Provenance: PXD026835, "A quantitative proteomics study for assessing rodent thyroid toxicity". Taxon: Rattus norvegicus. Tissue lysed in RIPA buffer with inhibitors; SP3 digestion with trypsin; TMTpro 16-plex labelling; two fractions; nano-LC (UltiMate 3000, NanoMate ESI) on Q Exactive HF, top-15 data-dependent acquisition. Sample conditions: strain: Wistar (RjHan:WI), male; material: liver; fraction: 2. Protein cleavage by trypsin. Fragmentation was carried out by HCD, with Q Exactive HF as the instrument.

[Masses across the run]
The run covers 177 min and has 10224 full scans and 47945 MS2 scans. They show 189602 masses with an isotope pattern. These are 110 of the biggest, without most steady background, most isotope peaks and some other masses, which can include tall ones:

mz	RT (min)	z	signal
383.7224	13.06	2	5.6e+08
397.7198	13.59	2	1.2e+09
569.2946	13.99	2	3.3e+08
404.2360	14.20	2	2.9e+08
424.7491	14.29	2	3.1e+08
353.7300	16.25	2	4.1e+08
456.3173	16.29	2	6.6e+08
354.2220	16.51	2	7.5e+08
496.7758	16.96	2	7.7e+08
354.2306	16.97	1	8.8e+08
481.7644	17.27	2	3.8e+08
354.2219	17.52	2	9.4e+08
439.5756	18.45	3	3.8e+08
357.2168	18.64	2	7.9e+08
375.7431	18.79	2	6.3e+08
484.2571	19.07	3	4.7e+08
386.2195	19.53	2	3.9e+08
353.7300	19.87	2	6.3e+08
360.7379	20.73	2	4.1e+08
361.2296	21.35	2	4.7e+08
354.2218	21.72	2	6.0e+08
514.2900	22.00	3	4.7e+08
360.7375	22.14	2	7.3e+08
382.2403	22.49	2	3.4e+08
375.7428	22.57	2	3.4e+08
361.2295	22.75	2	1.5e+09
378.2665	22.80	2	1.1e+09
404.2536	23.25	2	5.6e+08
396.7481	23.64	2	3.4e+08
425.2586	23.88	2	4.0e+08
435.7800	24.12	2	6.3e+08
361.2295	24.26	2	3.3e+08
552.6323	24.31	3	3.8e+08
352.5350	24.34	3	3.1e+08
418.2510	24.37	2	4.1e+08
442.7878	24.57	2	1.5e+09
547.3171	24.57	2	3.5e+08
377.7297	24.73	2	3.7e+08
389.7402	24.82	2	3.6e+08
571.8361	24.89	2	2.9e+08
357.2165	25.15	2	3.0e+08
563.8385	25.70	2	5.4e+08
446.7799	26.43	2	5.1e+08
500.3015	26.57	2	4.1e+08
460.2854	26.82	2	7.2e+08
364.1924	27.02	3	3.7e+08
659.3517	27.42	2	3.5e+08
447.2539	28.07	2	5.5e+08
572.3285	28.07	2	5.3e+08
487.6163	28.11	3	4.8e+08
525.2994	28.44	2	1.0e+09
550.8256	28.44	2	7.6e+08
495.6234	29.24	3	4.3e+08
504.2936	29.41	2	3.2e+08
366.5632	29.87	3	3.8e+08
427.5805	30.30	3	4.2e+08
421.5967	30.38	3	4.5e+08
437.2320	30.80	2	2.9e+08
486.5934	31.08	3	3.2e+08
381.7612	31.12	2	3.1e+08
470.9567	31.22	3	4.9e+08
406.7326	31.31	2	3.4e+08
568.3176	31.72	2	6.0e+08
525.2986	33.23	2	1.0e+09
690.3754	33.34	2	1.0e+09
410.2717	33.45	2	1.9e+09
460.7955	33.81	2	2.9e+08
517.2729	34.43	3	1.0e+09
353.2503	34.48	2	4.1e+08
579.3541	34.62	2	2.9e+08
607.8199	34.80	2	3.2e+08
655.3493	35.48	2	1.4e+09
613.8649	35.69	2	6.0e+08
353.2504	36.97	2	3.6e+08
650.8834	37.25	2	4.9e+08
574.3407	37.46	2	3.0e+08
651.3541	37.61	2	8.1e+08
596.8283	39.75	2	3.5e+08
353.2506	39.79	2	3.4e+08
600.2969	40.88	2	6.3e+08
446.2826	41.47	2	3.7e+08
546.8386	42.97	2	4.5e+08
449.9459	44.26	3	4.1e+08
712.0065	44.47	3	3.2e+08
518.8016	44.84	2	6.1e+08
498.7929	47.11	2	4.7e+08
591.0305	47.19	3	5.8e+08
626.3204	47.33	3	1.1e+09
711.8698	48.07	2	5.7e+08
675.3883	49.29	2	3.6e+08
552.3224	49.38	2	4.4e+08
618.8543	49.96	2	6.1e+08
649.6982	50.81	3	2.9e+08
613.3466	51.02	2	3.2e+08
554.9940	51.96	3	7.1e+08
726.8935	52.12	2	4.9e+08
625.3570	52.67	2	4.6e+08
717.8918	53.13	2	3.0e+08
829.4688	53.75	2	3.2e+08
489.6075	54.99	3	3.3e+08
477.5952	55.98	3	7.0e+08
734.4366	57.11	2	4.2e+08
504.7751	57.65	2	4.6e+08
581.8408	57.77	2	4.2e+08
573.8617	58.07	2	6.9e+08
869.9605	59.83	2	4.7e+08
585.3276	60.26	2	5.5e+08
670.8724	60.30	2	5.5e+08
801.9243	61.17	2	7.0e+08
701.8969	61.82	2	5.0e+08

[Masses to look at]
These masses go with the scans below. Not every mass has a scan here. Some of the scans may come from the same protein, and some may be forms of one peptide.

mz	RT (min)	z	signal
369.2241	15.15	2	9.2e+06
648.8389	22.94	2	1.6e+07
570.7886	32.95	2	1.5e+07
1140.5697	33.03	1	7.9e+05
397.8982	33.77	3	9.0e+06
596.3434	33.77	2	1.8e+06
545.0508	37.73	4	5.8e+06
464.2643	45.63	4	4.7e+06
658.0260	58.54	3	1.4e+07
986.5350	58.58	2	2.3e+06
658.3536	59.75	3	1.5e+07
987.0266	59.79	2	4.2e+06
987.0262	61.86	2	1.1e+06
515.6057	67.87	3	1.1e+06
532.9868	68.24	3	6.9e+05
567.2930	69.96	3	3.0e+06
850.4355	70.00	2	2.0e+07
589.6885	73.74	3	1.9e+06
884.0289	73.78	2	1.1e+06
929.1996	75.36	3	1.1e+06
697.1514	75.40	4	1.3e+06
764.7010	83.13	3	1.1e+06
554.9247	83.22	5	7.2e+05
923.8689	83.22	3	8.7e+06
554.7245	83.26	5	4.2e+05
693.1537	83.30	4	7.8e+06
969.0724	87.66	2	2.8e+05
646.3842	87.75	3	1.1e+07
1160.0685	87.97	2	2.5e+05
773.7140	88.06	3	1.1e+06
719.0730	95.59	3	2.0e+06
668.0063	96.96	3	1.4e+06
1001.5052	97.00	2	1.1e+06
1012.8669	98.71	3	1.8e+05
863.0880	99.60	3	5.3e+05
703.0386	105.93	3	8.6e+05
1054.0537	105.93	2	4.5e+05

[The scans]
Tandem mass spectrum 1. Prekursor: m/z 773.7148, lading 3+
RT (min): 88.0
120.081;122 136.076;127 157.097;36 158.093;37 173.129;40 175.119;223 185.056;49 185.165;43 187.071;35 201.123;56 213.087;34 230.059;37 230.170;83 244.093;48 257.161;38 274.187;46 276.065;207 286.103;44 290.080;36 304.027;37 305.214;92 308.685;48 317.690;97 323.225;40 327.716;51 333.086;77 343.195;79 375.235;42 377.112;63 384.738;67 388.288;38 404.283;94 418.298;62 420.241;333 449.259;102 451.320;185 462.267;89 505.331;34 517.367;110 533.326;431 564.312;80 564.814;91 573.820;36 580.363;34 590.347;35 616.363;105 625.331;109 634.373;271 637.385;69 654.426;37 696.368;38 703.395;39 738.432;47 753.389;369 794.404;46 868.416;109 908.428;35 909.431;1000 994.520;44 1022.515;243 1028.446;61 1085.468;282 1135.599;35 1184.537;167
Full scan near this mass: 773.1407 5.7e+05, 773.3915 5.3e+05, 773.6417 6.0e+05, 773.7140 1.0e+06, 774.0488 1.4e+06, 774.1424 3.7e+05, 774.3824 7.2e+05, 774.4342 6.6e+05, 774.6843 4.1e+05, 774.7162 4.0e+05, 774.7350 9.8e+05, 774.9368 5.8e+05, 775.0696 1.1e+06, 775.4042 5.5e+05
Labelled peaks: 175.119 (y1 +R) | 274.187 (y2 +V) | 375.235 (y3 +T) | 462.267 (y4 +S) | 625.331 (y5 +Y) | 696.368 (y6 +A) | 753.389 (y7 +G) | 868.416 (y8 +D) | 1028.446 (y9 +C[Carbamidomethyl]) | 1085.468 (y10 +G) | 1184.537 (y11 +V) | 420.241 (b1 +[TMTpro]-D) | 533.326 (b2 +I) | 634.373 (b3 +T) | 794.404 (b4 +C[Carbamidomethyl]) | 909.431 (b5 +D) | 1022.515 (b6 +L) | 1135.599 (b7 +I) | 158.093 (y1-NH3) | 257.161 (y2-NH3) | 616.363 (b3-H2O) | 505.331 (a2) | 994.520 (a6) | 157.097 (int(VG)) | 173.129 (int(TV-CO)) | 201.123 (int(TV)) | 244.093 (int(DGA)) | 276.065 (int(C[Carbamidomethyl]D)) | 333.086 (int(GC[Carbamidomethyl]D)) | 377.112 (int(TC[Carbamidomethyl]D)) | 136.076 (immonium Y) | 305.214 (cleaved tag)
Sequence: [TMTpro]-DITC[Carbamidomethyl]DLIVGC[Carbamidomethyl]DGAYSTVR
Conf.: 0.99
Source protein: Kynurenine 3-monooxygenase (Kmo, O88867)

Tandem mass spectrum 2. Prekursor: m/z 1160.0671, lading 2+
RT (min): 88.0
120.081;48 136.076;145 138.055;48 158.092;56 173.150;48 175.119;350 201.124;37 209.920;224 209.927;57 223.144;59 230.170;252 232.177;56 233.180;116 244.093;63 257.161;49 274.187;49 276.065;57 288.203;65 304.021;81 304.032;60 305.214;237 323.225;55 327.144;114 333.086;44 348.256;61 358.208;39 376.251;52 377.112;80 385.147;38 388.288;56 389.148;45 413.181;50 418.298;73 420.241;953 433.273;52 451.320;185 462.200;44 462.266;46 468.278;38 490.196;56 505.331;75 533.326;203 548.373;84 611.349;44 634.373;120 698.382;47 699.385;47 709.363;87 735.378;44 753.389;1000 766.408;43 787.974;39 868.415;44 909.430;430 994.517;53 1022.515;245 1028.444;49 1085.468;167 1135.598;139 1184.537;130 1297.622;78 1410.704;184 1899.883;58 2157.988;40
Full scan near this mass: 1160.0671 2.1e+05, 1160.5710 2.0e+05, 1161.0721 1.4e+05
The same neutral mass as scan 1, in a different charge state and at about the same time. The peaks in common include scan 1's y1, y2, y4, y7, y8, y9, y10 and y11.
Labelled peaks: 175.119 (y1 +R) | 274.187 (y2 +V) | 462.266 (y4 +ST) | 753.389 (y7 +GAY) | 868.415 (y8 +D) | 1028.444 (y9 +C[Carbamidomethyl]) | 1085.468 (y10 +G) | 1184.537 (y11 +V) | 1297.622 (y12 +I) | 1410.704 (y13 +L) | 1899.883 (y17) | 420.241 (b1 +[TMTpro]-D) | 533.326 (b2 +I) | 634.373 (b3 +T) | 909.430 (b5 +C[Carbamidomethyl]D) | 1022.515 (b6 +L) | 1135.598 (b7 +I) | 158.092 (y1-NH3) | 257.161 (y2-NH3) | 358.208 (y3-NH3) | 735.378 (y7-H2O) | 505.331 (a2) | 994.517 (a6) | 201.124 (int(TV)) | 244.093 (int(DGA)) | 276.065 (int(C[Carbamidomethyl]D)) | 333.086 (int(GC[Carbamidomethyl]D)) | 377.112 (int(TC[Carbamidomethyl]D)) | 389.148 (int(C[Carbamidomethyl]DL)) | 490.196 (int(ITC[Carbamidomethyl]D)) | 136.076 (immonium Y) | 305.214 (cleaved tag)
Sequence: [TMTpro]-DITC[Carbamidomethyl]DLIVGC[Carbamidomethyl]DGAYSTVR
Conf.: 0.99
Source protein: Kynurenine 3-monooxygenase (Kmo, O88867)

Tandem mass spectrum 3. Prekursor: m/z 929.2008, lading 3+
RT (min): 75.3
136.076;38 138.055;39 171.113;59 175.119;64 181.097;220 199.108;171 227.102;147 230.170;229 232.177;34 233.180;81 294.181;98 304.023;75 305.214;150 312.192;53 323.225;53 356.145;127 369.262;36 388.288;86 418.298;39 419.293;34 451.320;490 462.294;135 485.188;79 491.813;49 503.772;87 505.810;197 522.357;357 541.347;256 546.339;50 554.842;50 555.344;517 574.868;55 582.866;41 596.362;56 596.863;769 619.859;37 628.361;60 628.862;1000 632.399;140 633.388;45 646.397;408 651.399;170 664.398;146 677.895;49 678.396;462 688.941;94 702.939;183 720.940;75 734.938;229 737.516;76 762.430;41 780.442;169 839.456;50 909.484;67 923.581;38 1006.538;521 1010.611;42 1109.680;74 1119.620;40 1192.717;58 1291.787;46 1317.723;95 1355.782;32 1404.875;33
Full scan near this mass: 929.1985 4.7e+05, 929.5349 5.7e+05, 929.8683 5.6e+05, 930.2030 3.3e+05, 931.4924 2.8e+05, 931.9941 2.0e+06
Labelled peaks: 451.320 (y1 +K[TMTpro]) | 522.357 (y2 +A) | 651.399 (y3 +E) | 780.442 (y4 +E) | 909.484 (y5 +E) | 1006.538 (y6 +P) | 503.772 (y6²⁺) | 1119.620 (y7 +L) | 1317.723 (y9 +PT) | 737.516 (b1 +[TMTpro]-K[TMTpro]) | 369.262 (b1²⁺) | 923.581 (b3 +GE) | 462.294 (b3²⁺) | 1010.611 (b4 +S) | 505.810 (b4²⁺) | 1109.680 (b5 +V) | 555.344 (b5²⁺) | 628.862 (b6²⁺ +M[Oxidation]) | 1355.782 (b7 +V) | 678.396 (b7²⁺) | 734.938 (b8²⁺ +L) | 633.388 (y3-H2O) | 762.430 (y4-H2O) | 546.339 (b5-H2O²⁺) | 1192.717 (b6-CH4SO) | 619.859 (b6-H2O²⁺) | 1291.787 (b7-CH4SO) | 1404.875 (b8-CH4SO) | 171.113 (int(PT-CO)) | 181.097 (int(PT-H2O)) | 199.108 (int(PT)) | 227.102 (int(PE)) | 294.181 (int(LPT-H2O)) | 312.192 (int(LPT)) | 356.145 (int(PEE)) | 485.188 (int(PEEE)) | 305.214 (cleaved tag)
Sequence: [TMTpro]-K[TMTpro]GESVM[Oxidation]VLPTLPEEEAK[TMTpro]
Conf.: 0.99
Source protein: Peroxiredoxin-6 (Prdx6, O35244)

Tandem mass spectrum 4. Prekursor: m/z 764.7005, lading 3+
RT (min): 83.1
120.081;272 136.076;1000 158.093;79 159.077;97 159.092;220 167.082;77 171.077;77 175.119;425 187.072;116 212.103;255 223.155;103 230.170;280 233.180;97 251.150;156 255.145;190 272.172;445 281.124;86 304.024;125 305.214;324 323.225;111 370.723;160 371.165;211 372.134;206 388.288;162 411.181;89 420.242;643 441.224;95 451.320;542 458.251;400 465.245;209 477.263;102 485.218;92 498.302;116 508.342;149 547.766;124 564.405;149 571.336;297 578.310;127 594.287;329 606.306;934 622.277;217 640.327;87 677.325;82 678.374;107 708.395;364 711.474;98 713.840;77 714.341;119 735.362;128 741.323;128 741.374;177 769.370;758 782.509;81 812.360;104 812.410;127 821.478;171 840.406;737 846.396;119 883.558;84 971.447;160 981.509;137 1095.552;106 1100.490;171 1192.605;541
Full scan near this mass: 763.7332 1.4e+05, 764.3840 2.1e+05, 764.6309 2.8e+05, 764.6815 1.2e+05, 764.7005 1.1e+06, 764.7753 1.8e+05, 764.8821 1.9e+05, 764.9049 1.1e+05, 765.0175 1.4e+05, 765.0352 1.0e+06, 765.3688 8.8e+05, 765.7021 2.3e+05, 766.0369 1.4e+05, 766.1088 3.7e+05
Labelled peaks: 175.119 (y1 +R) | 272.172 (y2 +P) | 458.251 (y3 +W) | 571.336 (y4 +I) | 708.395 (y5 +H) | 821.478 (y6 +L) | 981.509 (y7 +C[Carbamidomethyl]) | 1095.552 (y8 +N) | 1192.605 (y9 +P) | 420.242 (b1 +[TMTpro]-N[Deamidated]) | 477.263 (b2 +G) | 606.306 (b3 +E) | 769.370 (b4 +Y) | 840.406 (b5 +A) | 971.447 (b6 +M) | 1100.490 (b7 +E) | 158.093 (y1-NH3) | 255.145 (y2-NH3) | 441.224 (y3-NH3) | 578.310 (a3) | 741.374 (a4) | 812.410 (a5) | 159.077 (int(GE-CO)) | 187.072 (int(GE)) | 212.103 (int(PN)) | 223.155 (int(LH-CO)) | 251.150 (int(LH)) | 372.134 (int(PNC[Carbamidomethyl])) | 411.181 (int(C[Carbamidomethyl]LH)) | 485.218 (int(PNC[Carbamidomethyl]L)) | 622.277 (int(PNC[Carbamidomethyl]LH)) | 735.362 (int(PNC[Carbamidomethyl]LHI)) | 136.076 (immonium Y) | 159.092 (immonium W) | 305.214 (cleaved tag)
Sequence: [TMTpro]-N[Deamidated]GEYAMEPNC[Carbamidomethyl]LHIWPR
Conf.: 0.99
Source protein: Kynurenine 3-monooxygenase (Kmo, O88867)

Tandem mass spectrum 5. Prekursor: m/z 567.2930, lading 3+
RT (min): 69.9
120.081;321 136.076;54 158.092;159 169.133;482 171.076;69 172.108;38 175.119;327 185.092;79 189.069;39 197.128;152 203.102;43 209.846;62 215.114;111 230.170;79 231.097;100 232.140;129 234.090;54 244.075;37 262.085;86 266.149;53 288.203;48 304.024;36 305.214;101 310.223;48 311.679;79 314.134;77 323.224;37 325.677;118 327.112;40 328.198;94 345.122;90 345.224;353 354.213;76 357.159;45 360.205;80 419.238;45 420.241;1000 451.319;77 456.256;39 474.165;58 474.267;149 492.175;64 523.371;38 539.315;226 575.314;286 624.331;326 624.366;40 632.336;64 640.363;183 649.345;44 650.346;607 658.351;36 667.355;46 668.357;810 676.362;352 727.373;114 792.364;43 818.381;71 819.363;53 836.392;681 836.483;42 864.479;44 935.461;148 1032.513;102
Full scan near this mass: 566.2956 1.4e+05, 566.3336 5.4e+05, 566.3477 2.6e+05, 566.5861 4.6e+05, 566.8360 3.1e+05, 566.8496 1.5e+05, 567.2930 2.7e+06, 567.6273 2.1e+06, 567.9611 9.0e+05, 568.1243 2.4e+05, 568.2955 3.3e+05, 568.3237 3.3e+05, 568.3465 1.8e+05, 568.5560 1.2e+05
Labelled peaks: 175.119 (y1 +R) | 232.140 (y2 +G) | 345.224 (y3 +L) | 474.267 (y4 +E) | 575.314 (y5 +T) | 676.362 (y6 +T) | 836.392 (y7 +C[Carbamidomethyl]) | 935.461 (y8 +V) | 1032.513 (y9 +P) | 420.241 (b1 +[TMTpro]-D) | 668.357 (b3 +FT) | 864.479 (b5 +PV) | 158.092 (y1-NH3) | 215.114 (y2-NH3) | 328.198 (y3-NH3) | 456.256 (y4-H2O) | 658.351 (y6-H2O) | 818.381 (y7-H2O) | 819.363 (y7-NH3) | 650.346 (b3-H2O) | 539.315 (a2) | 640.363 (a3) | 836.483 (a5) | 169.133 (int(PV-CO)) | 185.092 (int(TT-H2O)) | 197.128 (int(PV)) | 203.102 (int(TT)) | 231.097 (int(TE)) | 234.090 (int(C[Carbamidomethyl]T-CO)) | 244.075 (int(C[Carbamidomethyl]T-H2O)) | 262.085 (int(C[Carbamidomethyl]T)) | 357.159 (int(PVC[Carbamidomethyl])) | 492.175 (int(C[Carbamidomethyl]TTE)) | 120.081 (immonium F) | 305.214 (cleaved tag)
Sequence: [TMTpro]-DFTPVC[Carbamidomethyl]TTELGR
Conf.: 0.99
Source protein: Peroxiredoxin-6 (Prdx6, O35244)

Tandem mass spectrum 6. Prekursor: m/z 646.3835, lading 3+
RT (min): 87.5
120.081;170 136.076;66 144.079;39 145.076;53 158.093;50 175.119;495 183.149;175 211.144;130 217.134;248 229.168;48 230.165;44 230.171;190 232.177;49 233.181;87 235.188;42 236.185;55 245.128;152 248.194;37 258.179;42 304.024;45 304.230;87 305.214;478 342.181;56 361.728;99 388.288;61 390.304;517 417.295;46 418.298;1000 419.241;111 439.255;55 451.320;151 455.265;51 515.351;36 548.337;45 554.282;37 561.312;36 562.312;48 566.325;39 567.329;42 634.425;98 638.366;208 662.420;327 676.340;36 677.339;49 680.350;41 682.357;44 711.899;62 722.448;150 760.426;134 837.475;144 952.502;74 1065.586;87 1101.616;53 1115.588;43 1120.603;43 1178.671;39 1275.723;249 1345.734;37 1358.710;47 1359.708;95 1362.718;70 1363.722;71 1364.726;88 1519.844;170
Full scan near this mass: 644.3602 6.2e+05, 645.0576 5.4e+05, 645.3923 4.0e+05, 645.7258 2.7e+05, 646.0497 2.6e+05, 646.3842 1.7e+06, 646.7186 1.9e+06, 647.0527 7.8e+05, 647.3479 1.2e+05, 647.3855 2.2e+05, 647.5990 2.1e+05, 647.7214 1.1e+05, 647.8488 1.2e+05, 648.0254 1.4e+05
Labelled peaks: 175.119 (y1 +R) | 722.448 (y3 +K[TMTpro]D) | 361.728 (y3²⁺) | 837.475 (y4 +D) | 419.241 (y4²⁺) | 952.502 (y5 +D) | 1065.586 (y6 +I) | 1178.671 (y7 +I) | 1275.723 (y8 +P) | 638.366 (y8²⁺) | 711.899 (y9²⁺ +F) | 1519.844 (y10 +P) | 760.426 (y10²⁺) | 418.298 (b1 +[TMTpro]-L) | 515.351 (b2 +P) | 662.420 (b3 +F) | 158.093 (y1-NH3) | 390.304 (a1) | 634.425 (a3) | 183.149 (int(PI-CO)) | 211.144 (int(PI)) | 217.134 (int(PF-CO)) | 245.128 (int(PF)) | 342.181 (int(PFP)) | 439.255 (int(PIID)) | 455.265 (int(PFPI)) | 548.337 (int(DK[TMTpro])) | 554.282 (int(PIIDD)) | 120.081 (immonium F) | 305.214 (cleaved tag)
Sequence: [TMTpro]-LPFPIIDDK[TMTpro]DR
Conf.: 0.99
Source protein: Peroxiredoxin-6 (Prdx6, O35244)

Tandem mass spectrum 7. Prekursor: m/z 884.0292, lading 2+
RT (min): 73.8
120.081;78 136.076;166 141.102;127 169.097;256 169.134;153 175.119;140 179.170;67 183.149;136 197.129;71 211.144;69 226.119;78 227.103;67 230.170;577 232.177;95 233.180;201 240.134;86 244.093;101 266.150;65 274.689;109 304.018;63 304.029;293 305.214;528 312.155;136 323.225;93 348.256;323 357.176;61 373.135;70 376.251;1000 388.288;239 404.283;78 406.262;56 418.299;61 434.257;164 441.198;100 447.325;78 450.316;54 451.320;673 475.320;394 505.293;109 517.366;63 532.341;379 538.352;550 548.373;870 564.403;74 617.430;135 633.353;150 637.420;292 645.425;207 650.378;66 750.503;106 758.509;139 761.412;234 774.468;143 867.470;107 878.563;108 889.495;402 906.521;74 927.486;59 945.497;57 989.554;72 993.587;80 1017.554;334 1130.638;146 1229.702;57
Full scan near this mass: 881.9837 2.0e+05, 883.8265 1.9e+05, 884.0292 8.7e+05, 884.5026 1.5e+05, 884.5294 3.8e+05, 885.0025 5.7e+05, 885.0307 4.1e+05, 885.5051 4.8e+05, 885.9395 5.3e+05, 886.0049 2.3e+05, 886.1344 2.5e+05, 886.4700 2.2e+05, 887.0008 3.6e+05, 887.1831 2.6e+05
Labelled peaks: 451.320 (y1 +K[TMTpro]) | 538.352 (y2 +S) | 637.420 (y3 +V) | 750.503 (y4 +I) | 878.563 (y5 +Q) | 993.587 (y6 +D) | 376.251 (b1 +[TMTpro]-A) | 475.320 (b2 +V) | 532.341 (b3 +G) | 645.425 (b4 +L) | 774.468 (b5 +E) | 889.495 (b6 +D) | 1017.554 (b7 +Q) | 1130.638 (b8 +I) | 1229.702 (b9 +V) | 348.256 (a1) | 447.325 (a2) | 617.430 (a4) | 989.554 (a7) | 244.093 (int(DQ)) | 357.176 (int(DQI)) | 373.135 (int(EDQ)) | 305.214 (cleaved tag)
Sequence: [TMTpro]-AVGLEDQIVSK[TMTpro]
Conf.: 0.99
Source protein: Kynurenine 3-monooxygenase (Kmo, O88867)

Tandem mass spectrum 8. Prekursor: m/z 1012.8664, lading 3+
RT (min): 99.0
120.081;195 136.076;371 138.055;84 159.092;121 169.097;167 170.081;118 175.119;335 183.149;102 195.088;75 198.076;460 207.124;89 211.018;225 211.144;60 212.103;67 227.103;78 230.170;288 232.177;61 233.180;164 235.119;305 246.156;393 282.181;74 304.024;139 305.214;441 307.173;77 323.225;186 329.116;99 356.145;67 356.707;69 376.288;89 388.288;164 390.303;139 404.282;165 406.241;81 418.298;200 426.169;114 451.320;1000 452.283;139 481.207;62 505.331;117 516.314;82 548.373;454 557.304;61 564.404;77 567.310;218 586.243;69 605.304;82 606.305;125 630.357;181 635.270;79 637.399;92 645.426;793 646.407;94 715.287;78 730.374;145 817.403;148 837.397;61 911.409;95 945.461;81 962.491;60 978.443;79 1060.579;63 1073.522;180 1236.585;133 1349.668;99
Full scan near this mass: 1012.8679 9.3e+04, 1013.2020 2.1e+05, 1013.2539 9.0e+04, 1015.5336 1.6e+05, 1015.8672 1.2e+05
Labelled peaks: 451.320 (y1 +K[TMTpro]) | 548.373 (y2 +P) | 645.426 (y3 +P) | 452.283 (b1 +[TMTpro]-F) | 567.310 (b2 +D) | 730.374 (b3 +Y) | 817.403 (b4 +S) | 945.461 (b5 +Q) | 1073.522 (b6 +Q) | 1236.585 (b7 +Y) | 1349.668 (b8 +I) | 586.243 (int(PHGYM)) | 715.287 (int(PHGYME)) | 120.081 (immonium F) | 136.076 (immonium Y) | 305.214 (cleaved tag)
Sequence: [TMTpro]-FDYSQQYIPHGYMELTIPPK[TMTpro] via the M+1 peak
Conf.: 0.99
Source protein: Kynurenine 3-monooxygenase (Kmo, O88867)

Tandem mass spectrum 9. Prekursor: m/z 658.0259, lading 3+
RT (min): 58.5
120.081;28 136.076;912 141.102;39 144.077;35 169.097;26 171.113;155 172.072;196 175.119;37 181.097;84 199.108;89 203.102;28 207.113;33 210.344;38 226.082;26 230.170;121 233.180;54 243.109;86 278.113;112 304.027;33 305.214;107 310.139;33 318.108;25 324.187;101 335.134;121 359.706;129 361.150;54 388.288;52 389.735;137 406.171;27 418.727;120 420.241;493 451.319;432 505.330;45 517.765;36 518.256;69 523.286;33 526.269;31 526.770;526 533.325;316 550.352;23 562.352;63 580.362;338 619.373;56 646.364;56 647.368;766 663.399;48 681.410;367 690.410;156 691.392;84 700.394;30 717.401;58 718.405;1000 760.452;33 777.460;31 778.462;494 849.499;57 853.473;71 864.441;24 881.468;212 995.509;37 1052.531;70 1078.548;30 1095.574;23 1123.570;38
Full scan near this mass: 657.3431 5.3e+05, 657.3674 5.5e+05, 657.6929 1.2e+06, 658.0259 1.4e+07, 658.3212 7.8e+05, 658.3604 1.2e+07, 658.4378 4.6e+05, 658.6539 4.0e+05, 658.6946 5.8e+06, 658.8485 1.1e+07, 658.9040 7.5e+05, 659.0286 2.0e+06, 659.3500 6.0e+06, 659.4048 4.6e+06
Labelled peaks: 451.319 (y1 +K[TMTpro]) | 580.362 (y2 +E) | 681.410 (y3 +T) | 778.462 (y4 +P) | 389.735 (y4²⁺) | 849.499 (y5 +A) | 420.241 (b1 +[TMTpro]-D) | 533.325 (b2 +I) | 647.368 (b3 +N) | 718.405 (b4 +A) | 881.468 (b5 +Y) | 995.509 (b6 +N) | 1052.531 (b7 +G) | 1123.570 (b8 +A) | 562.352 (y2-H2O) | 663.399 (y3-H2O) | 760.452 (y4-H2O) | 700.394 (b4-H2O) | 864.441 (b5-NH3) | 505.330 (a2) | 619.373 (a3) | 690.410 (a4) | 853.473 (a5) | 1095.574 (a8) | 141.102 (int(AP-CO)) | 144.077 (int(NG-CO)) | 169.097 (int(AP)) | 171.113 (int(PT-CO)) | 172.072 (int(NG)) | 181.097 (int(PT-H2O)) | 199.108 (int(PT)) | 243.109 (int(NGA)) | 278.113 (int(YN)) | 335.134 (int(YNG)) | 406.171 (int(AYNG)) | 136.076 (immonium Y) | 305.214 (cleaved tag)
Sequence: [TMTpro]-DINAYNGAAPTEK[TMTpro]
Conf.: 0.99
Source protein: Peroxiredoxin-6 (Prdx6, O35244)

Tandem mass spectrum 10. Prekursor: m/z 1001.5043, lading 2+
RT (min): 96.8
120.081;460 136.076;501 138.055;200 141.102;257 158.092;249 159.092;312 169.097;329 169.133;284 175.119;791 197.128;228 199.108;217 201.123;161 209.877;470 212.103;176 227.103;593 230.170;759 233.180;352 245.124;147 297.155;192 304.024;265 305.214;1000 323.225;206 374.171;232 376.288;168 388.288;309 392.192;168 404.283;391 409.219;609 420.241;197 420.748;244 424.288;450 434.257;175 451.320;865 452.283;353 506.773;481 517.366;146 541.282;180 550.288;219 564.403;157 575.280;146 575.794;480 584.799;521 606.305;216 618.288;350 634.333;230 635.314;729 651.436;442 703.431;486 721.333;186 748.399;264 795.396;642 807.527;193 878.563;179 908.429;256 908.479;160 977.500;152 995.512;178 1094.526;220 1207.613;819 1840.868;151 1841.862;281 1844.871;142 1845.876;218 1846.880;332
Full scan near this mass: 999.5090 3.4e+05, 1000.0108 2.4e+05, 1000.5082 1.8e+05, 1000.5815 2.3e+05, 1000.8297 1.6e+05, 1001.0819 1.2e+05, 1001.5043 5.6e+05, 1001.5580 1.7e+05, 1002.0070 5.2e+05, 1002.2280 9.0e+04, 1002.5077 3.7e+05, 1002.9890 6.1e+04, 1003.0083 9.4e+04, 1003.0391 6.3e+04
Labelled peaks: 175.119 (y1 +R) | 409.219 (y3 +FS) | 635.314 (y5 +PE) | 748.399 (y6 +L) | 908.429 (y7 +C[Carbamidomethyl]) | 1094.526 (y9 +SV) | 1207.613 (y10 +L) | 452.283 (b1 +[TMTpro]-F) | 795.396 (b4 +NND) | 908.479 (b5 +L) | 995.512 (b6 +S) | 158.092 (y1-NH3) | 245.124 (y2-NH3) | 392.192 (y3-NH3) | 618.288 (y5-NH3) | 977.500 (b6-H2O) | 424.288 (a1) | 374.171 (int(PEF)) | 120.081 (immonium F) | 305.214 (cleaved tag)
Sequence: [TMTpro]-FNNDLSVC[Carbamidomethyl]LPEFSR
Conf.: 0.99
Source protein: Kynurenine 3-monooxygenase (Kmo, O88867)

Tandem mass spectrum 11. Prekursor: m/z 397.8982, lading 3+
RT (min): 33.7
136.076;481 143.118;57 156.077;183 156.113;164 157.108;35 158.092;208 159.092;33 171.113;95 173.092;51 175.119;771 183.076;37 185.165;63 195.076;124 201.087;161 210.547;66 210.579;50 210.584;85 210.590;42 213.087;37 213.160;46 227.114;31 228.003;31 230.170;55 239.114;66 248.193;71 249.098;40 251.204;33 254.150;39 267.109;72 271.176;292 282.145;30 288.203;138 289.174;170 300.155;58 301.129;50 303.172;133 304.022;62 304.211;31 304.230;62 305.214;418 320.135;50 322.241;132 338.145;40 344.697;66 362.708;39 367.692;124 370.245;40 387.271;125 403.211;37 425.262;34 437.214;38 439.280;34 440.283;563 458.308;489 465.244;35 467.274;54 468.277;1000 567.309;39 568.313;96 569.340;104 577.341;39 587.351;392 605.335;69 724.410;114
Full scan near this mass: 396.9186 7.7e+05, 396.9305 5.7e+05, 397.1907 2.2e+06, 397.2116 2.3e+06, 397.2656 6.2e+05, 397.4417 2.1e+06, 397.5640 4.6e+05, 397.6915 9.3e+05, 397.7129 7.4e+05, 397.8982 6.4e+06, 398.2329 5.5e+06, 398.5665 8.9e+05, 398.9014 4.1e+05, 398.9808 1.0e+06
Labelled peaks: 175.119 (y1 +R) | 288.203 (y2 +L) | 387.271 (y3 +V) | 458.308 (y4 +A) | 587.351 (y5 +E) | 724.410 (y6 +H) | 362.708 (y6²⁺) | 468.277 (b1 +[TMTpro]-Y) | 605.335 (b2 +H) | 303.172 (b2²⁺) | 367.692 (b3²⁺ +E) | 403.211 (b4²⁺ +A) | 157.108 (y1-H2O) | 158.092 (y1-NH3) | 271.176 (y2-NH3) | 370.245 (y3-NH3) | 569.340 (y5-H2O) | 440.283 (a1) | 577.341 (a2) | 143.118 (int(AV-CO)) | 171.113 (int(AV)) | 173.092 (int(EA-CO)) | 183.076 (int(EA-H2O)) | 185.165 (int(VL-CO)) | 201.087 (int(EA)) | 213.160 (int(VL)) | 239.114 (int(HE-CO)) | 249.098 (int(HE-H2O)) | 267.109 (int(HE)) | 282.145 (int(EAV-H2O)) | 300.155 (int(EAV)) | 320.135 (int(HEA-H2O)) | 338.145 (int(HEA)) | 437.214 (int(HEAV)) | 136.076 (immonium Y) | 305.214 (cleaved tag)
Sequence: [TMTpro]-YHEAVLR
Conf.: 0.99
Source protein: Kynurenine 3-monooxygenase (Kmo, O88867)

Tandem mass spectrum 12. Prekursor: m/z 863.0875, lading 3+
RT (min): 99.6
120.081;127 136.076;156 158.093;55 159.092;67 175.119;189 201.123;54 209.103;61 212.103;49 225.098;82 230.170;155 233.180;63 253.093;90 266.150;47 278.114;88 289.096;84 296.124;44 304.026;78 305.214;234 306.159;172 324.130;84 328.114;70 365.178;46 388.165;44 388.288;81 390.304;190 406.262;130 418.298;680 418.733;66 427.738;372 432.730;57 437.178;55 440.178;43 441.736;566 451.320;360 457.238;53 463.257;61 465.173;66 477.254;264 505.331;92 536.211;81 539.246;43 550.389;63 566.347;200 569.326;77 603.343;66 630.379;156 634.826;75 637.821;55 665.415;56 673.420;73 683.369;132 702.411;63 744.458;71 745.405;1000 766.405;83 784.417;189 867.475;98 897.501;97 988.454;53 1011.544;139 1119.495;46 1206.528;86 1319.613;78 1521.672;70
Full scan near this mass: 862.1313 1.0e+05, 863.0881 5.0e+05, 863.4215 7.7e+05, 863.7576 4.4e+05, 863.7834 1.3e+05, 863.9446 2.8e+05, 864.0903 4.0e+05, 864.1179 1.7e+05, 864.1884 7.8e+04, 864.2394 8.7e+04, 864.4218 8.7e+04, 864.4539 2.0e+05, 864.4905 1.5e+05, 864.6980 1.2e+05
Labelled peaks: 175.119 (y1 +R) | 306.159 (y2 +M) | 988.454 (y7) | 1119.495 (y8 +M) | 1206.528 (y9 +S) | 1319.613 (y10 +L) | 1521.672 (y12 +SD) | 418.298 (b1 +[TMTpro]-I) | 630.379 (b3 +PD) | 745.405 (b4 +D) | 441.736 (b5²⁺ +H) | 477.254 (b6²⁺ +A) | 634.826 (b9²⁺ +ISD) | 158.093 (y1-NH3) | 432.730 (b5-H2O²⁺) | 390.304 (a1) | 201.123 (int(IS)) | 209.103 (int(HA)) | 225.098 (int(DH-CO)) | 253.093 (int(DH)) | 278.114 (int(YN)) | 324.130 (int(DHA)) | 328.114 (int(PDD)) | 465.173 (int(PDDH)) | 536.211 (int(PDDHA)) | 136.076 (immonium Y) | 305.214 (cleaved tag)
Sequence: [TMTpro]-IPDDHAISDLSMYNYIEMR
Conf.: 0.99
Source protein: Kynurenine 3-monooxygenase (Kmo, O88867)

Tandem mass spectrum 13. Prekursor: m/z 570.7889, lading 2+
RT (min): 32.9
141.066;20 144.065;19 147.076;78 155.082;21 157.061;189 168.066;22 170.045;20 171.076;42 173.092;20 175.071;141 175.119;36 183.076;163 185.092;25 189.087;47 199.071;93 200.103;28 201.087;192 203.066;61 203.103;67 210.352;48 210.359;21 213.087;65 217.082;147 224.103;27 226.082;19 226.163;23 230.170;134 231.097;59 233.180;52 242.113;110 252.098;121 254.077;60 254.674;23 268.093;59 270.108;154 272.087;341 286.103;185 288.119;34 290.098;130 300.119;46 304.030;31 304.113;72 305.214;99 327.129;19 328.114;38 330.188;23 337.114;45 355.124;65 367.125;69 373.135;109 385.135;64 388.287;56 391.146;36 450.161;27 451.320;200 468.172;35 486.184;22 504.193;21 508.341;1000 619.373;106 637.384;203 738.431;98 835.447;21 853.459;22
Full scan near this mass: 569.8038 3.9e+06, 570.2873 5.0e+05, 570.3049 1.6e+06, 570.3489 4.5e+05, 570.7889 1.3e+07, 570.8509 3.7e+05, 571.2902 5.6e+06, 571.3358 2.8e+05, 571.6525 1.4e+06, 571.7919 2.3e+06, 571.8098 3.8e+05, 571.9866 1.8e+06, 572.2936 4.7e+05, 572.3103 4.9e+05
Labelled peaks: 451.320 (y1 +K[TMTpro]) | 508.341 (y2 +G) | 637.384 (y3 +E) | 738.431 (y4 +T) | 853.459 (y5 +D) | 201.087 (b2 +[Acetyl]-AS) | 288.119 (b3 +S) | 504.193 (b5 +DT) | 619.373 (y3-H2O) | 835.447 (y5-H2O) | 183.076 (b2-H2O) | 270.108 (b3-H2O) | 385.135 (b4-H2O) | 486.184 (b5-H2O) | 173.092 (a2) | 147.076 (int(SS-CO)) | 157.061 (int(SS-H2O)) | 175.071 (int(SS)) | 189.087 (int(DT-CO)) | 199.071 (int(DT-H2O)) | 203.066 (int(SD)) | 203.103 (int(TE-CO)) | 213.087 (int(TE-H2O)) | 217.082 (int(DT)) | 231.097 (int(TE)) | 272.087 (int(SSD-H2O)) | 286.103 (int(SDT-H2O)) | 290.098 (int(SSD)) | 304.113 (int(SDT)) | 391.146 (int(SSDT)) | 305.214 (cleaved tag)
Sequence: [Acetyl]-ASSDTEGK[TMTpro]
Conf.: 0.99
Source protein: Kynurenine 3-monooxygenase (Kmo, O88867)

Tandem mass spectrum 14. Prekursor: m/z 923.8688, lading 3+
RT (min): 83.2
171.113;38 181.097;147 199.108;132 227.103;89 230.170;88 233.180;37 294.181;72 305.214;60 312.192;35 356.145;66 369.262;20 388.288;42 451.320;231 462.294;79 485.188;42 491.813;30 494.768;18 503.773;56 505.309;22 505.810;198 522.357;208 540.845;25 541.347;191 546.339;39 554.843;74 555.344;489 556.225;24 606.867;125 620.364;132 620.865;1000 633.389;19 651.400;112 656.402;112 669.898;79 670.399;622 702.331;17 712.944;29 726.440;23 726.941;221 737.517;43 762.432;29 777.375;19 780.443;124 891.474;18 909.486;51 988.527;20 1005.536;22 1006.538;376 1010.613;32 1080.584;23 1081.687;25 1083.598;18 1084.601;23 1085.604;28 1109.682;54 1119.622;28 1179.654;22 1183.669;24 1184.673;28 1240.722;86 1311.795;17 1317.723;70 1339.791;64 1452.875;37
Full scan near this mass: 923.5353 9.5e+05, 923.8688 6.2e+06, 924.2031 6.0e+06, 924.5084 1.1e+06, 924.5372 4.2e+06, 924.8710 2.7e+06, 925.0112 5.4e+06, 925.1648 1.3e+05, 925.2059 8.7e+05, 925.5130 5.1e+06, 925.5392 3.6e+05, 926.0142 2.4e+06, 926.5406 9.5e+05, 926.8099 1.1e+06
Against scan 3, this peptide measures about 16.00 Da lighter. Recurring here: scan 3's y2, y3, y4, y5, y6, y6²⁺, y7 and y9. Moved by the same mass, divided by the ion's charge: that scan's b6²⁺ to 620.865, b7 to 1339.791, b7²⁺ to 670.399, b8²⁺ to 726.941.
Labelled peaks: 451.320 (y1 +K[TMTpro]) | 522.357 (y2 +A) | 651.400 (y3 +E) | 780.443 (y4 +E) | 909.486 (y5 +E) | 1006.538 (y6 +P) | 503.773 (y6²⁺) | 1119.622 (y7 +L) | 1317.723 (y9 +PT) | 988.527 (y15²⁺) | 737.517 (b1 +[TMTpro]-K[TMTpro]) | 369.262 (b1²⁺) | 462.294 (b3²⁺ +GE) | 1010.613 (b4 +S) | 505.810 (b4²⁺) | 1109.682 (b5 +V) | 555.344 (b5²⁺) | 1240.722 (b6 +M) | 620.865 (b6²⁺) | 1339.791 (b7 +V) | 670.399 (b7²⁺) | 1452.875 (b8 +L) | 726.941 (b8²⁺) | 633.389 (y3-H2O) | 762.432 (y4-H2O) | 891.474 (y5-H2O) | 494.768 (y6-H2O²⁺) | 546.339 (b5-H2O²⁺) | 1081.687 (a5) | 1311.795 (a7) | 171.113 (int(PT-CO)) | 181.097 (int(PT-H2O)) | 199.108 (int(PT)) | 227.103 (int(PE)) | 294.181 (int(LPT-H2O)) | 312.192 (int(LPT)) | 356.145 (int(PEE)) | 485.188 (int(PEEE)) | 556.225 (int(PEEEA)) | 305.214 (cleaved tag)
Sequence: [TMTpro]-K[TMTpro]GESVMVLPTLPEEEAK[TMTpro]
Conf.: 0.99
Source protein: Peroxiredoxin-6 (Prdx6, O35244)

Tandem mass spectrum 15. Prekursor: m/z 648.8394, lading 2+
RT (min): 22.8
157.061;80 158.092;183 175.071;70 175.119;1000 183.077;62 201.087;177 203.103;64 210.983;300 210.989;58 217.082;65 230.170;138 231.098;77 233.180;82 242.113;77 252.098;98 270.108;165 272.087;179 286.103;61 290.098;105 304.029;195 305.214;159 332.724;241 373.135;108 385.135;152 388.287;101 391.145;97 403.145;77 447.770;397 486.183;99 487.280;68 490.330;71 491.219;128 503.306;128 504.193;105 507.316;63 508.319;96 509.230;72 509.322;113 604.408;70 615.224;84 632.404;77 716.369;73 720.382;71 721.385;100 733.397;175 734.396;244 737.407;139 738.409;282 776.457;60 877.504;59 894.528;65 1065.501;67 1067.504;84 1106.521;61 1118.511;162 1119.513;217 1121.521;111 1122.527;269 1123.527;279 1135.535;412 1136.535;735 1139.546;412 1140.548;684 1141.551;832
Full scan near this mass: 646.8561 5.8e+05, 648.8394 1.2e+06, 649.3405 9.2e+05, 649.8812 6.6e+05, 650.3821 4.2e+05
Relative to scan 13, this peptide measures about 156.10 Da heavier. The peaks in common include that scan's b2 and b5. Moved by the same mass: that scan's y4 to 894.528 (y5 here).
Labelled peaks: 175.119 (y1 +R) | 894.528 (y5) | 447.770 (y5²⁺) | 201.087 (b2 +[Acetyl]-AS) | 403.145 (b4 +SD) | 504.193 (b5 +T) | 158.092 (y1-NH3) | 776.457 (y4-NH3) | 877.504 (y5-NH3) | 183.077 (b2-H2O) | 270.108 (b3-H2O) | 385.135 (b4-H2O) | 486.183 (b5-H2O) | 615.224 (b6-H2O) | 272.087 (int(SSD-H2O)) | 290.098 (int(SSD)) | 391.145 (int(SSDT)) | 305.214 (cleaved tag)
Sequence: [Acetyl]-ASSDTEGK[TMTpro]R
Conf.: 0.55
Alternatives: something unlisted [0.45]
Source protein: Kynurenine 3-monooxygenase (Kmo, O88867), if the peptide is right

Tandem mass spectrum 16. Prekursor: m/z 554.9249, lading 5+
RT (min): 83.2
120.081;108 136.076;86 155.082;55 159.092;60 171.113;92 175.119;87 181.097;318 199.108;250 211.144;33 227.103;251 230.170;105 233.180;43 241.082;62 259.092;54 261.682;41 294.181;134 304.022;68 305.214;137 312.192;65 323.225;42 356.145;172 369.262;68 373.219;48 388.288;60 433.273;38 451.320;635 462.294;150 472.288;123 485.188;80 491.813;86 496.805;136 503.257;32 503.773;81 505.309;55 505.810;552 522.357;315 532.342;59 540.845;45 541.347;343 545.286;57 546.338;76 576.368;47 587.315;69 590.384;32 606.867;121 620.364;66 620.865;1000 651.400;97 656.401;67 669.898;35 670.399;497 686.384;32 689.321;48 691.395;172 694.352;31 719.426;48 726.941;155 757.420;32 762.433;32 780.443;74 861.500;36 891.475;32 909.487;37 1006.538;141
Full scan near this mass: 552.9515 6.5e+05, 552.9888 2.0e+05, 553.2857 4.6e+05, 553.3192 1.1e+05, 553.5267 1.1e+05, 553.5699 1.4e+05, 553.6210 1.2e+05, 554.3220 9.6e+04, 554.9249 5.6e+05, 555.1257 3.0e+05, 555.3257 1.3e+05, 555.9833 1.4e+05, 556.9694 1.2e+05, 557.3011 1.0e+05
Labelled peaks: 451.320 (y1 +K[TMTpro]) | 522.357 (y2 +A) | 261.682 (y2²⁺) | 651.400 (y3 +E) | 780.443 (y4 +E) | 909.487 (y5 +E) | 1006.538 (y6 +P) | 503.773 (y6²⁺) | 369.262 (b1²⁺ +[TMTpro]-K[TMTpro]) | 462.294 (b3²⁺ +GE) | 505.810 (b4²⁺ +S) | 620.865 (b6²⁺ +VM) | 670.399 (b7²⁺ +V) | 726.941 (b8²⁺ +L) | 762.433 (y4-H2O) | 891.475 (y5-H2O) | 496.805 (b4-H2O²⁺) | 546.338 (b5-H2O²⁺) | 171.113 (int(PT-CO)) | 181.097 (int(PT-H2O)) | 199.108 (int(PT)) | 211.144 (int(LP)) | 227.103 (int(PE)) | 241.082 (int(EE-H2O)) | 259.092 (int(EE)) | 294.181 (int(LPT-H2O)) | 312.192 (int(LPT)) | 356.145 (int(PEE)) | 485.188 (int(PEEE)) | 305.214 (cleaved tag)
Sequence: [TMTpro]-K[TMTpro]GESVMVLPTLPEEEAK[TMTpro] via the M+1 peak
Conf.: 0.99
Source protein: Peroxiredoxin-6 (Prdx6, O35244)

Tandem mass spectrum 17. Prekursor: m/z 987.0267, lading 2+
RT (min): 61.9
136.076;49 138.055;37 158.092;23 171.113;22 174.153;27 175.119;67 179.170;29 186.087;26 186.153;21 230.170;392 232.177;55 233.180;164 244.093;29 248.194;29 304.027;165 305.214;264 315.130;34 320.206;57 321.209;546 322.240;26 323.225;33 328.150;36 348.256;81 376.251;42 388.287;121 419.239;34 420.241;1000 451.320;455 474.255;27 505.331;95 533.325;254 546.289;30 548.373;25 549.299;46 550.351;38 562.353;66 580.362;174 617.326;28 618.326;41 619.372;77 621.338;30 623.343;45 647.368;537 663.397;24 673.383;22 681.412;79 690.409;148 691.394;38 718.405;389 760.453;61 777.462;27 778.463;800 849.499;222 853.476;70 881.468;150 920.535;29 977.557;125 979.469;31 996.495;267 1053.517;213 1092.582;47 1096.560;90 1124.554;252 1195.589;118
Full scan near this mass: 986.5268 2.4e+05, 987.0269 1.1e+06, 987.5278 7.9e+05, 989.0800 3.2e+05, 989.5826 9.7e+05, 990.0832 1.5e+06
Compared with scan 9, this peptide measures about 0.98 Da heavier. Shared peaks include that scan's b3, b4, b5, y1, y2, y3, y4 and y5. Shifted by that mass: scan 9's b6 to 996.495, b7 to 1053.517, b8 to 1124.554.
Labelled peaks: 451.320 (y1 +K[TMTpro]) | 580.362 (y2 +E) | 681.412 (y3 +T) | 778.463 (y4 +P) | 849.499 (y5 +A) | 920.535 (y6 +A) | 977.557 (y7 +G) | 1092.582 (y8 +N[Deamidated]) | 420.241 (b1 +[TMTpro]-D) | 533.325 (b2 +I) | 647.368 (b3 +N) | 718.405 (b4 +A) | 881.468 (b5 +Y) | 996.495 (b6 +N[Deamidated]) | 1053.517 (b7 +G) | 1124.554 (b8 +A) | 1195.589 (b9 +A) | 562.353 (y2-H2O) | 663.397 (y3-H2O) | 760.453 (y4-H2O) | 979.469 (b6-NH3) | 505.331 (a2) | 619.372 (a3) | 690.409 (a4) | 853.476 (a5) | 1096.560 (a8) | 158.092 (int(NA-CO)) | 186.087 (int(NA)) | 244.093 (int(N[Deamidated]GA)) | 315.130 (int(N[Deamidated]GAA)) | 328.150 (int(PTE)) | 136.076 (immonium Y) | 305.214 (cleaved tag)
Sequence: [TMTpro]-DINAYN[Deamidated]GAAPTEK[TMTpro]
Conf.: 0.99
Source protein: Peroxiredoxin-6 (Prdx6, O35244)

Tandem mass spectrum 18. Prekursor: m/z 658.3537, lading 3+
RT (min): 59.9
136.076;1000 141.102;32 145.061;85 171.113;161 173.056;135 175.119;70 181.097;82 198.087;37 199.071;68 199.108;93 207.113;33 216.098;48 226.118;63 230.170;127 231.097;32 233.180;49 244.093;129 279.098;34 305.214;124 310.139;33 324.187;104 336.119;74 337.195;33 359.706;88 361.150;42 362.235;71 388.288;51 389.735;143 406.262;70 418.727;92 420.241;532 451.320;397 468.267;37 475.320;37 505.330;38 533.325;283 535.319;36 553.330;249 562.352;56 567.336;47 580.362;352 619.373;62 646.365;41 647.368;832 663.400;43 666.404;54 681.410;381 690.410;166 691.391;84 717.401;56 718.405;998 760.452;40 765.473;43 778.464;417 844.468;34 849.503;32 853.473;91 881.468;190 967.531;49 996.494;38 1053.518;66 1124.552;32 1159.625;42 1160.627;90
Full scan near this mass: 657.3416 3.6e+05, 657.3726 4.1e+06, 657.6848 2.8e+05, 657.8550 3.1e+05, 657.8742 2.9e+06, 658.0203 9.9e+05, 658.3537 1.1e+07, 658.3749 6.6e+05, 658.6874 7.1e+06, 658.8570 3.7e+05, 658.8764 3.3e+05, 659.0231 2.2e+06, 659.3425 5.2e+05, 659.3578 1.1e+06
The same neutral mass as scan 17, in a different charge state, but 2 min earlier. Shared peaks include scan 17's b6, b7, b8, y1, y2, y3, y4 and y5.
Labelled peaks: 451.320 (y1 +K[TMTpro]) | 580.362 (y2 +E) | 681.410 (y3 +T) | 778.464 (y4 +P) | 389.735 (y4²⁺) | 849.503 (y5 +A) | 420.241 (b1 +[TMTpro]-D) | 533.325 (b2 +I) | 647.368 (b3 +N) | 718.405 (b4 +A) | 881.468 (b5 +Y) | 996.494 (b6 +N[Deamidated]) | 1053.518 (b7 +G) | 1124.552 (b8 +A) | 562.352 (y2-H2O) | 663.400 (y3-H2O) | 760.452 (y4-H2O) | 505.330 (a2) | 619.373 (a3) | 690.410 (a4) | 853.473 (a5) | 145.061 (int(N[Deamidated]G-CO)) | 171.113 (int(PT-CO)) | 173.056 (int(N[Deamidated]G)) | 181.097 (int(PT-H2O)) | 199.108 (int(PT)) | 231.097 (int(TE)) | 244.093 (int(N[Deamidated]GA)) | 279.098 (int(YN[Deamidated])) | 336.119 (int(YN[Deamidated]G)) | 136.076 (immonium Y) | 305.214 (cleaved tag)
Sequence: [TMTpro]-DINAYN[Deamidated]GAAPTEK[TMTpro]
Conf.: 0.99
Source protein: Peroxiredoxin-6 (Prdx6, O35244)

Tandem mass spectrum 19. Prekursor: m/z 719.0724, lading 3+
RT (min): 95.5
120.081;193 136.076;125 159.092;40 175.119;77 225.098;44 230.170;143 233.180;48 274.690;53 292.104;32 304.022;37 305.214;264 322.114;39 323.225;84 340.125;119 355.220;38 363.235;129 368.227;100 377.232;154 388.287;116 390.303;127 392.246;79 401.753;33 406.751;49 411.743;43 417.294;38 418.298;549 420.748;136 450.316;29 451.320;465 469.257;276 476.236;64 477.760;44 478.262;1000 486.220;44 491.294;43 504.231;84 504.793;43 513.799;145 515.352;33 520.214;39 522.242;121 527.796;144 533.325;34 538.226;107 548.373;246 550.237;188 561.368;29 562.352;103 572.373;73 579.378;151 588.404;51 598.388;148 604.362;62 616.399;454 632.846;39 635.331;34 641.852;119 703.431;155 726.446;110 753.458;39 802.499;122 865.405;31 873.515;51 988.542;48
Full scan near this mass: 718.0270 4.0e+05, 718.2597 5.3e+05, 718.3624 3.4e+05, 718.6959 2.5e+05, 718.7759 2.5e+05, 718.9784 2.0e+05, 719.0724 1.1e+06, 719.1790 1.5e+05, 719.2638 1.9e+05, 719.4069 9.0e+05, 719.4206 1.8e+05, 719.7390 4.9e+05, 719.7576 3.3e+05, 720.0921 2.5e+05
Labelled peaks: 451.320 (y1 +K[TMTpro]) | 579.378 (y2 +Q) | 726.446 (y3 +F) | 873.515 (y4 +F) | 988.542 (y5 +D) | 418.298 (b1 +[TMTpro]-L) | 515.352 (b2 +P) | 616.399 (b3 +T) | 753.458 (b4 +H) | 377.232 (b4²⁺) | 420.748 (b5²⁺ +S) | 478.262 (b6²⁺ +D) | 527.796 (b7²⁺ +V) | 641.852 (b9²⁺ +LD) | 561.368 (y2-H2O) | 562.352 (y2-NH3) | 598.388 (b3-H2O) | 368.227 (b4-H2O²⁺) | 411.743 (b5-H2O²⁺) | 469.257 (b6-H2O²⁺) | 632.846 (b9-H2O²⁺) | 390.303 (a1) | 588.404 (a3) | 225.098 (int(HS)) | 322.114 (int(HSD-H2O)) | 340.125 (int(HSD)) | 538.226 (int(DFFQ)) | 120.081 (immonium F) | 305.214 (cleaved tag)
Sequence: [TMTpro]-LPTHSDVLDFFQK[TMTpro]
Conf.: 0.99
Source protein: Kynurenine 3-monooxygenase (Kmo, O88867)

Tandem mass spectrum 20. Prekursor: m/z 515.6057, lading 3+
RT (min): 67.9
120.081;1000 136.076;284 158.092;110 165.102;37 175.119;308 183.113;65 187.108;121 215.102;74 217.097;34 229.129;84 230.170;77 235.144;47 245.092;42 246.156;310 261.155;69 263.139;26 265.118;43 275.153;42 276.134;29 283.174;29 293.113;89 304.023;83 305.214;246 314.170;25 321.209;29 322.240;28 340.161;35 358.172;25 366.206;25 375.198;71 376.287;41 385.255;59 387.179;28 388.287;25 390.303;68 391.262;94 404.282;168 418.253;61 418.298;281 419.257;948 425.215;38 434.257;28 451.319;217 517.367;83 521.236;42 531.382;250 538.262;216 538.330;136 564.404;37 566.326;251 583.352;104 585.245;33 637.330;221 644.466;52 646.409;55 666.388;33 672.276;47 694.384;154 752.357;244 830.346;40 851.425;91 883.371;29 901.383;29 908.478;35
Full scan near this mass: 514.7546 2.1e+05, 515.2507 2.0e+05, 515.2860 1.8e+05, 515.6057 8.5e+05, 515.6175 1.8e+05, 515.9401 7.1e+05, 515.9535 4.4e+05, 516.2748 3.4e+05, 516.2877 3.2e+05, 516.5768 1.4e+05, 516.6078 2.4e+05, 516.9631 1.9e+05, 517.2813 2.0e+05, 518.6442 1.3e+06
Labelled peaks: 175.119 (y1 +R) | 246.156 (y2 +A) | 375.198 (y3 +E) | 538.262 (y4 +Y) | 637.330 (y5 +V) | 752.357 (y6 +D) | 851.425 (y7 +V) | 419.257 (b1 +[TMTpro]-N) | 566.326 (b2 +F) | 694.384 (b3 +Q) | 908.478 (b5 +VD) | 158.092 (y1-NH3) | 229.129 (y2-NH3) | 358.172 (y3-NH3) | 521.236 (y4-NH3) | 391.262 (a1) | 538.330 (a2) | 666.388 (a3) | 187.108 (int(VD-CO)) | 215.102 (int(VD)) | 235.144 (int(VY-CO)) | 263.139 (int(VY)) | 265.118 (int(YE-CO)) | 276.134 (int(FQ)) | 293.113 (int(YE)) | 314.170 (int(VDV)) | 120.081 (immonium F) | 136.076 (immonium Y) | 305.214 (cleaved tag)
Sequence: [TMTpro]-NFQVDVYEAR
Conf.: 0.99
Source protein: Kynurenine 3-monooxygenase (Kmo, O88867)

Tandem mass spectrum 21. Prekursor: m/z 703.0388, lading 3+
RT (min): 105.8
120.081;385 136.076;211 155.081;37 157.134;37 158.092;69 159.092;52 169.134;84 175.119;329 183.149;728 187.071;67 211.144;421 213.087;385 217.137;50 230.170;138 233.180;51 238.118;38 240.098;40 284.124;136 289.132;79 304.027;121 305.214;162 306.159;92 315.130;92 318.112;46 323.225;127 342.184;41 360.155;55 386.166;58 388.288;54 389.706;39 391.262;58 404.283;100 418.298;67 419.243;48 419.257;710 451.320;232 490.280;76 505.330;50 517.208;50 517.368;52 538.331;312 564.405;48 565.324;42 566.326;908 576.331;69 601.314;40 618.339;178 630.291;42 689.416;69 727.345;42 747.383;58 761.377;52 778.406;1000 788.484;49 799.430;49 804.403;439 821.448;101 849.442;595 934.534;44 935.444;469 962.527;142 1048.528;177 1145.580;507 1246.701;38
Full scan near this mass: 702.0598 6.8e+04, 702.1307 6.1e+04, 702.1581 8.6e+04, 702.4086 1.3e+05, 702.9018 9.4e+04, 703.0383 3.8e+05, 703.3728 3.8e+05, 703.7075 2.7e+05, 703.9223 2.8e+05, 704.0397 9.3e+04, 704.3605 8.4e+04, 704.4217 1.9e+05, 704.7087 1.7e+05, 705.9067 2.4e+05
Labelled peaks: 175.119 (y1 +R) | 306.159 (y2 +M) | 419.243 (y3 +L) | 490.280 (y4 +A) | 618.339 (y5 +Q) | 747.383 (y6 +E) | 804.403 (y7 +G) | 935.444 (y8 +M) | 1048.528 (y9 +L) | 1145.580 (y10 +P) | 419.257 (b1 +[TMTpro]-N) | 566.326 (b2 +F) | 778.406 (b4 +PD) | 849.442 (b5 +A) | 962.527 (b6 +I) | 158.092 (y1-NH3) | 289.132 (y2-NH3) | 601.314 (y5-NH3) | 761.377 (b4-NH3) | 391.262 (a1) | 538.331 (a2) | 821.448 (a5) | 934.534 (a6) | 183.149 (int(IP-CO)) | 187.071 (int(DA)) | 211.144 (int(IP)) | 213.087 (int(PD)) | 284.124 (int(PDA)) | 315.130 (int(GEQ)) | 318.112 (int(MGE)) | 342.184 (int(PLM)) | 360.155 (int(FPD)) | 386.166 (int(GEQA)) | 120.081 (immonium F) | 305.214 (cleaved tag)
Sequence: [TMTpro]-NFPDAIPLMGEQALMR
Conf.: 0.99
Source protein: Kynurenine 3-monooxygenase (Kmo, O88867)

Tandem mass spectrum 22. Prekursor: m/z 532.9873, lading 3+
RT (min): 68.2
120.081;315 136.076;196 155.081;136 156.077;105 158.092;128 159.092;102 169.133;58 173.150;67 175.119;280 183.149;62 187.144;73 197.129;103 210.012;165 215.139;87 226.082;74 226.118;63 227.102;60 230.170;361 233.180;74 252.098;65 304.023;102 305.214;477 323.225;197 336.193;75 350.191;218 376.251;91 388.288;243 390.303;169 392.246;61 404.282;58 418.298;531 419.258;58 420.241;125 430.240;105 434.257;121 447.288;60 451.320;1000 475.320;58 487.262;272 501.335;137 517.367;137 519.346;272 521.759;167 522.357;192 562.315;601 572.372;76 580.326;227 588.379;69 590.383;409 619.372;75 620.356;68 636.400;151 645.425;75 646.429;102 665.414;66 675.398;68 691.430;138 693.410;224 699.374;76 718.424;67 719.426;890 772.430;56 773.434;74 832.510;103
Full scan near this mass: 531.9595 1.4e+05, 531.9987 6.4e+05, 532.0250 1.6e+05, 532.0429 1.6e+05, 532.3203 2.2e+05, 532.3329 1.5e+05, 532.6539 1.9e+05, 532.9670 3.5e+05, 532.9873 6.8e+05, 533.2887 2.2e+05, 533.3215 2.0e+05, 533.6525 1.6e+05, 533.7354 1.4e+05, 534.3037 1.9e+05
Labelled peaks: 451.320 (y1 +K[TMTpro]) | 522.357 (y2 +A) | 636.400 (y3 +N) | 418.298 (b1 +[TMTpro]-L) | 519.346 (b2 +T) | 590.383 (b3 +A) | 719.426 (b4 +E) | 832.510 (b5 +I) | 619.372 (y3-NH3) | 501.335 (b2-H2O) | 572.372 (b3-H2O) | 390.303 (a1) | 691.430 (a4) | 305.214 (cleaved tag)
Sequence: [TMTpro]-LTAEIENAK[TMTpro]
Conf.: 0.99

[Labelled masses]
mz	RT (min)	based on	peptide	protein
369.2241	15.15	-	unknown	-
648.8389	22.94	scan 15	[Acetyl]-ASSDTEGK[TMTpro]R (uncertain)	Kmo, if the peptide is right
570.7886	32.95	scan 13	[Acetyl]-ASSDTEGK[TMTpro]	Kmo
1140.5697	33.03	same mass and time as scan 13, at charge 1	[Acetyl]-ASSDTEGK[TMTpro]	Kmo
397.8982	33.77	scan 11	[TMTpro]-YHEAVLR	Kmo
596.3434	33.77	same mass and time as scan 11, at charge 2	[TMTpro]-YHEAVLR	Kmo
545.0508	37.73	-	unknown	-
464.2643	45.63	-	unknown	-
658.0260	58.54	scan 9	[TMTpro]-DINAYNGAAPTEK[TMTpro]	Prdx6
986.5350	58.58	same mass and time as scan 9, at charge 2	[TMTpro]-DINAYNGAAPTEK[TMTpro]	Prdx6
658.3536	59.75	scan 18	[TMTpro]-DINAYN[Deamidated]GAAPTEK[TMTpro]	Prdx6
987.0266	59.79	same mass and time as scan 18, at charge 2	[TMTpro]-DINAYN[Deamidated]GAAPTEK[TMTpro]	Prdx6
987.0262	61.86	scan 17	[TMTpro]-DINAYN[Deamidated]GAAPTEK[TMTpro]	Prdx6
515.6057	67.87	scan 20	[TMTpro]-NFQVDVYEAR	Kmo
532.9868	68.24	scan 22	[TMTpro]-LTAEIENAK[TMTpro]	-
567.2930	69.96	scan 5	[TMTpro]-DFTPVC[Carbamidomethyl]TTELGR	Prdx6
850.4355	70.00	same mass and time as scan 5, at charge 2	[TMTpro]-DFTPVC[Carbamidomethyl]TTELGR	Prdx6
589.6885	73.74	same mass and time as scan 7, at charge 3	[TMTpro]-AVGLEDQIVSK[TMTpro]	Kmo
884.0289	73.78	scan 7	[TMTpro]-AVGLEDQIVSK[TMTpro]	Kmo
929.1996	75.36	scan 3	[TMTpro]-K[TMTpro]GESVM[Oxidation]VLPTLPEEEAK[TMTpro]	Prdx6
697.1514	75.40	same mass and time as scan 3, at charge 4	[TMTpro]-K[TMTpro]GESVM[Oxidation]VLPTLPEEEAK[TMTpro]	Prdx6
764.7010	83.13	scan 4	[TMTpro]-N[Deamidated]GEYAMEPNC[Carbamidomethyl]LHIWPR	Kmo
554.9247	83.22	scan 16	[TMTpro]-K[TMTpro]GESVMVLPTLPEEEAK[TMTpro] via the M+1 peak	Prdx6
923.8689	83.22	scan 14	[TMTpro]-K[TMTpro]GESVMVLPTLPEEEAK[TMTpro]	Prdx6
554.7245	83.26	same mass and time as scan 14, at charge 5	[TMTpro]-K[TMTpro]GESVMVLPTLPEEEAK[TMTpro]	Prdx6
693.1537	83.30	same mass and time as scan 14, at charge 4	[TMTpro]-K[TMTpro]GESVMVLPTLPEEEAK[TMTpro]	Prdx6
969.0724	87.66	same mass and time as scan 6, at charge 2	[TMTpro]-LPFPIIDDK[TMTpro]DR	Prdx6
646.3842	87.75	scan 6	[TMTpro]-LPFPIIDDK[TMTpro]DR	Prdx6
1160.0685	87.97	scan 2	[TMTpro]-DITC[Carbamidomethyl]DLIVGC[Carbamidomethyl]DGAYSTVR	Kmo
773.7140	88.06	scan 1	[TMTpro]-DITC[Carbamidomethyl]DLIVGC[Carbamidomethyl]DGAYSTVR	Kmo
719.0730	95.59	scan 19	[TMTpro]-LPTHSDVLDFFQK[TMTpro]	Kmo
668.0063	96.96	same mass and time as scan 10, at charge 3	[TMTpro]-FNNDLSVC[Carbamidomethyl]LPEFSR	Kmo
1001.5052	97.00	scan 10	[TMTpro]-FNNDLSVC[Carbamidomethyl]LPEFSR	Kmo
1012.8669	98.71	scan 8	[TMTpro]-FDYSQQYIPHGYMELTIPPK[TMTpro] via the M+1 peak	Kmo
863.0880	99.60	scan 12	[TMTpro]-IPDDHAISDLSMYNYIEMR	Kmo
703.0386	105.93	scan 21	[TMTpro]-NFPDAIPLMGEQALMR	Kmo
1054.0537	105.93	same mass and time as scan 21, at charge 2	[TMTpro]-NFPDAIPLMGEQALMR	Kmo

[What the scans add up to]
- Scans 1, 2, 4, 7, 8, 10, 11, 12, 13, 19, 20 and 21: 11 peptides of Kynurenine 3-monooxygenase (Kmo, O88867). These scans cover residues 2-9, 31-40, 68-78, 157-174, 183-218, 247-275, 334-347, 350-368 and 408-414 of its 478 residues. Scan 15 may belong here too.
- Scans 3, 5, 6, 9, 14, 16, 17 and 18: 4 peptides of Peroxiredoxin-6 (Prdx6, O35244). These scans cover residues 42-53, 85-108 and 183-199 of its 224 residues.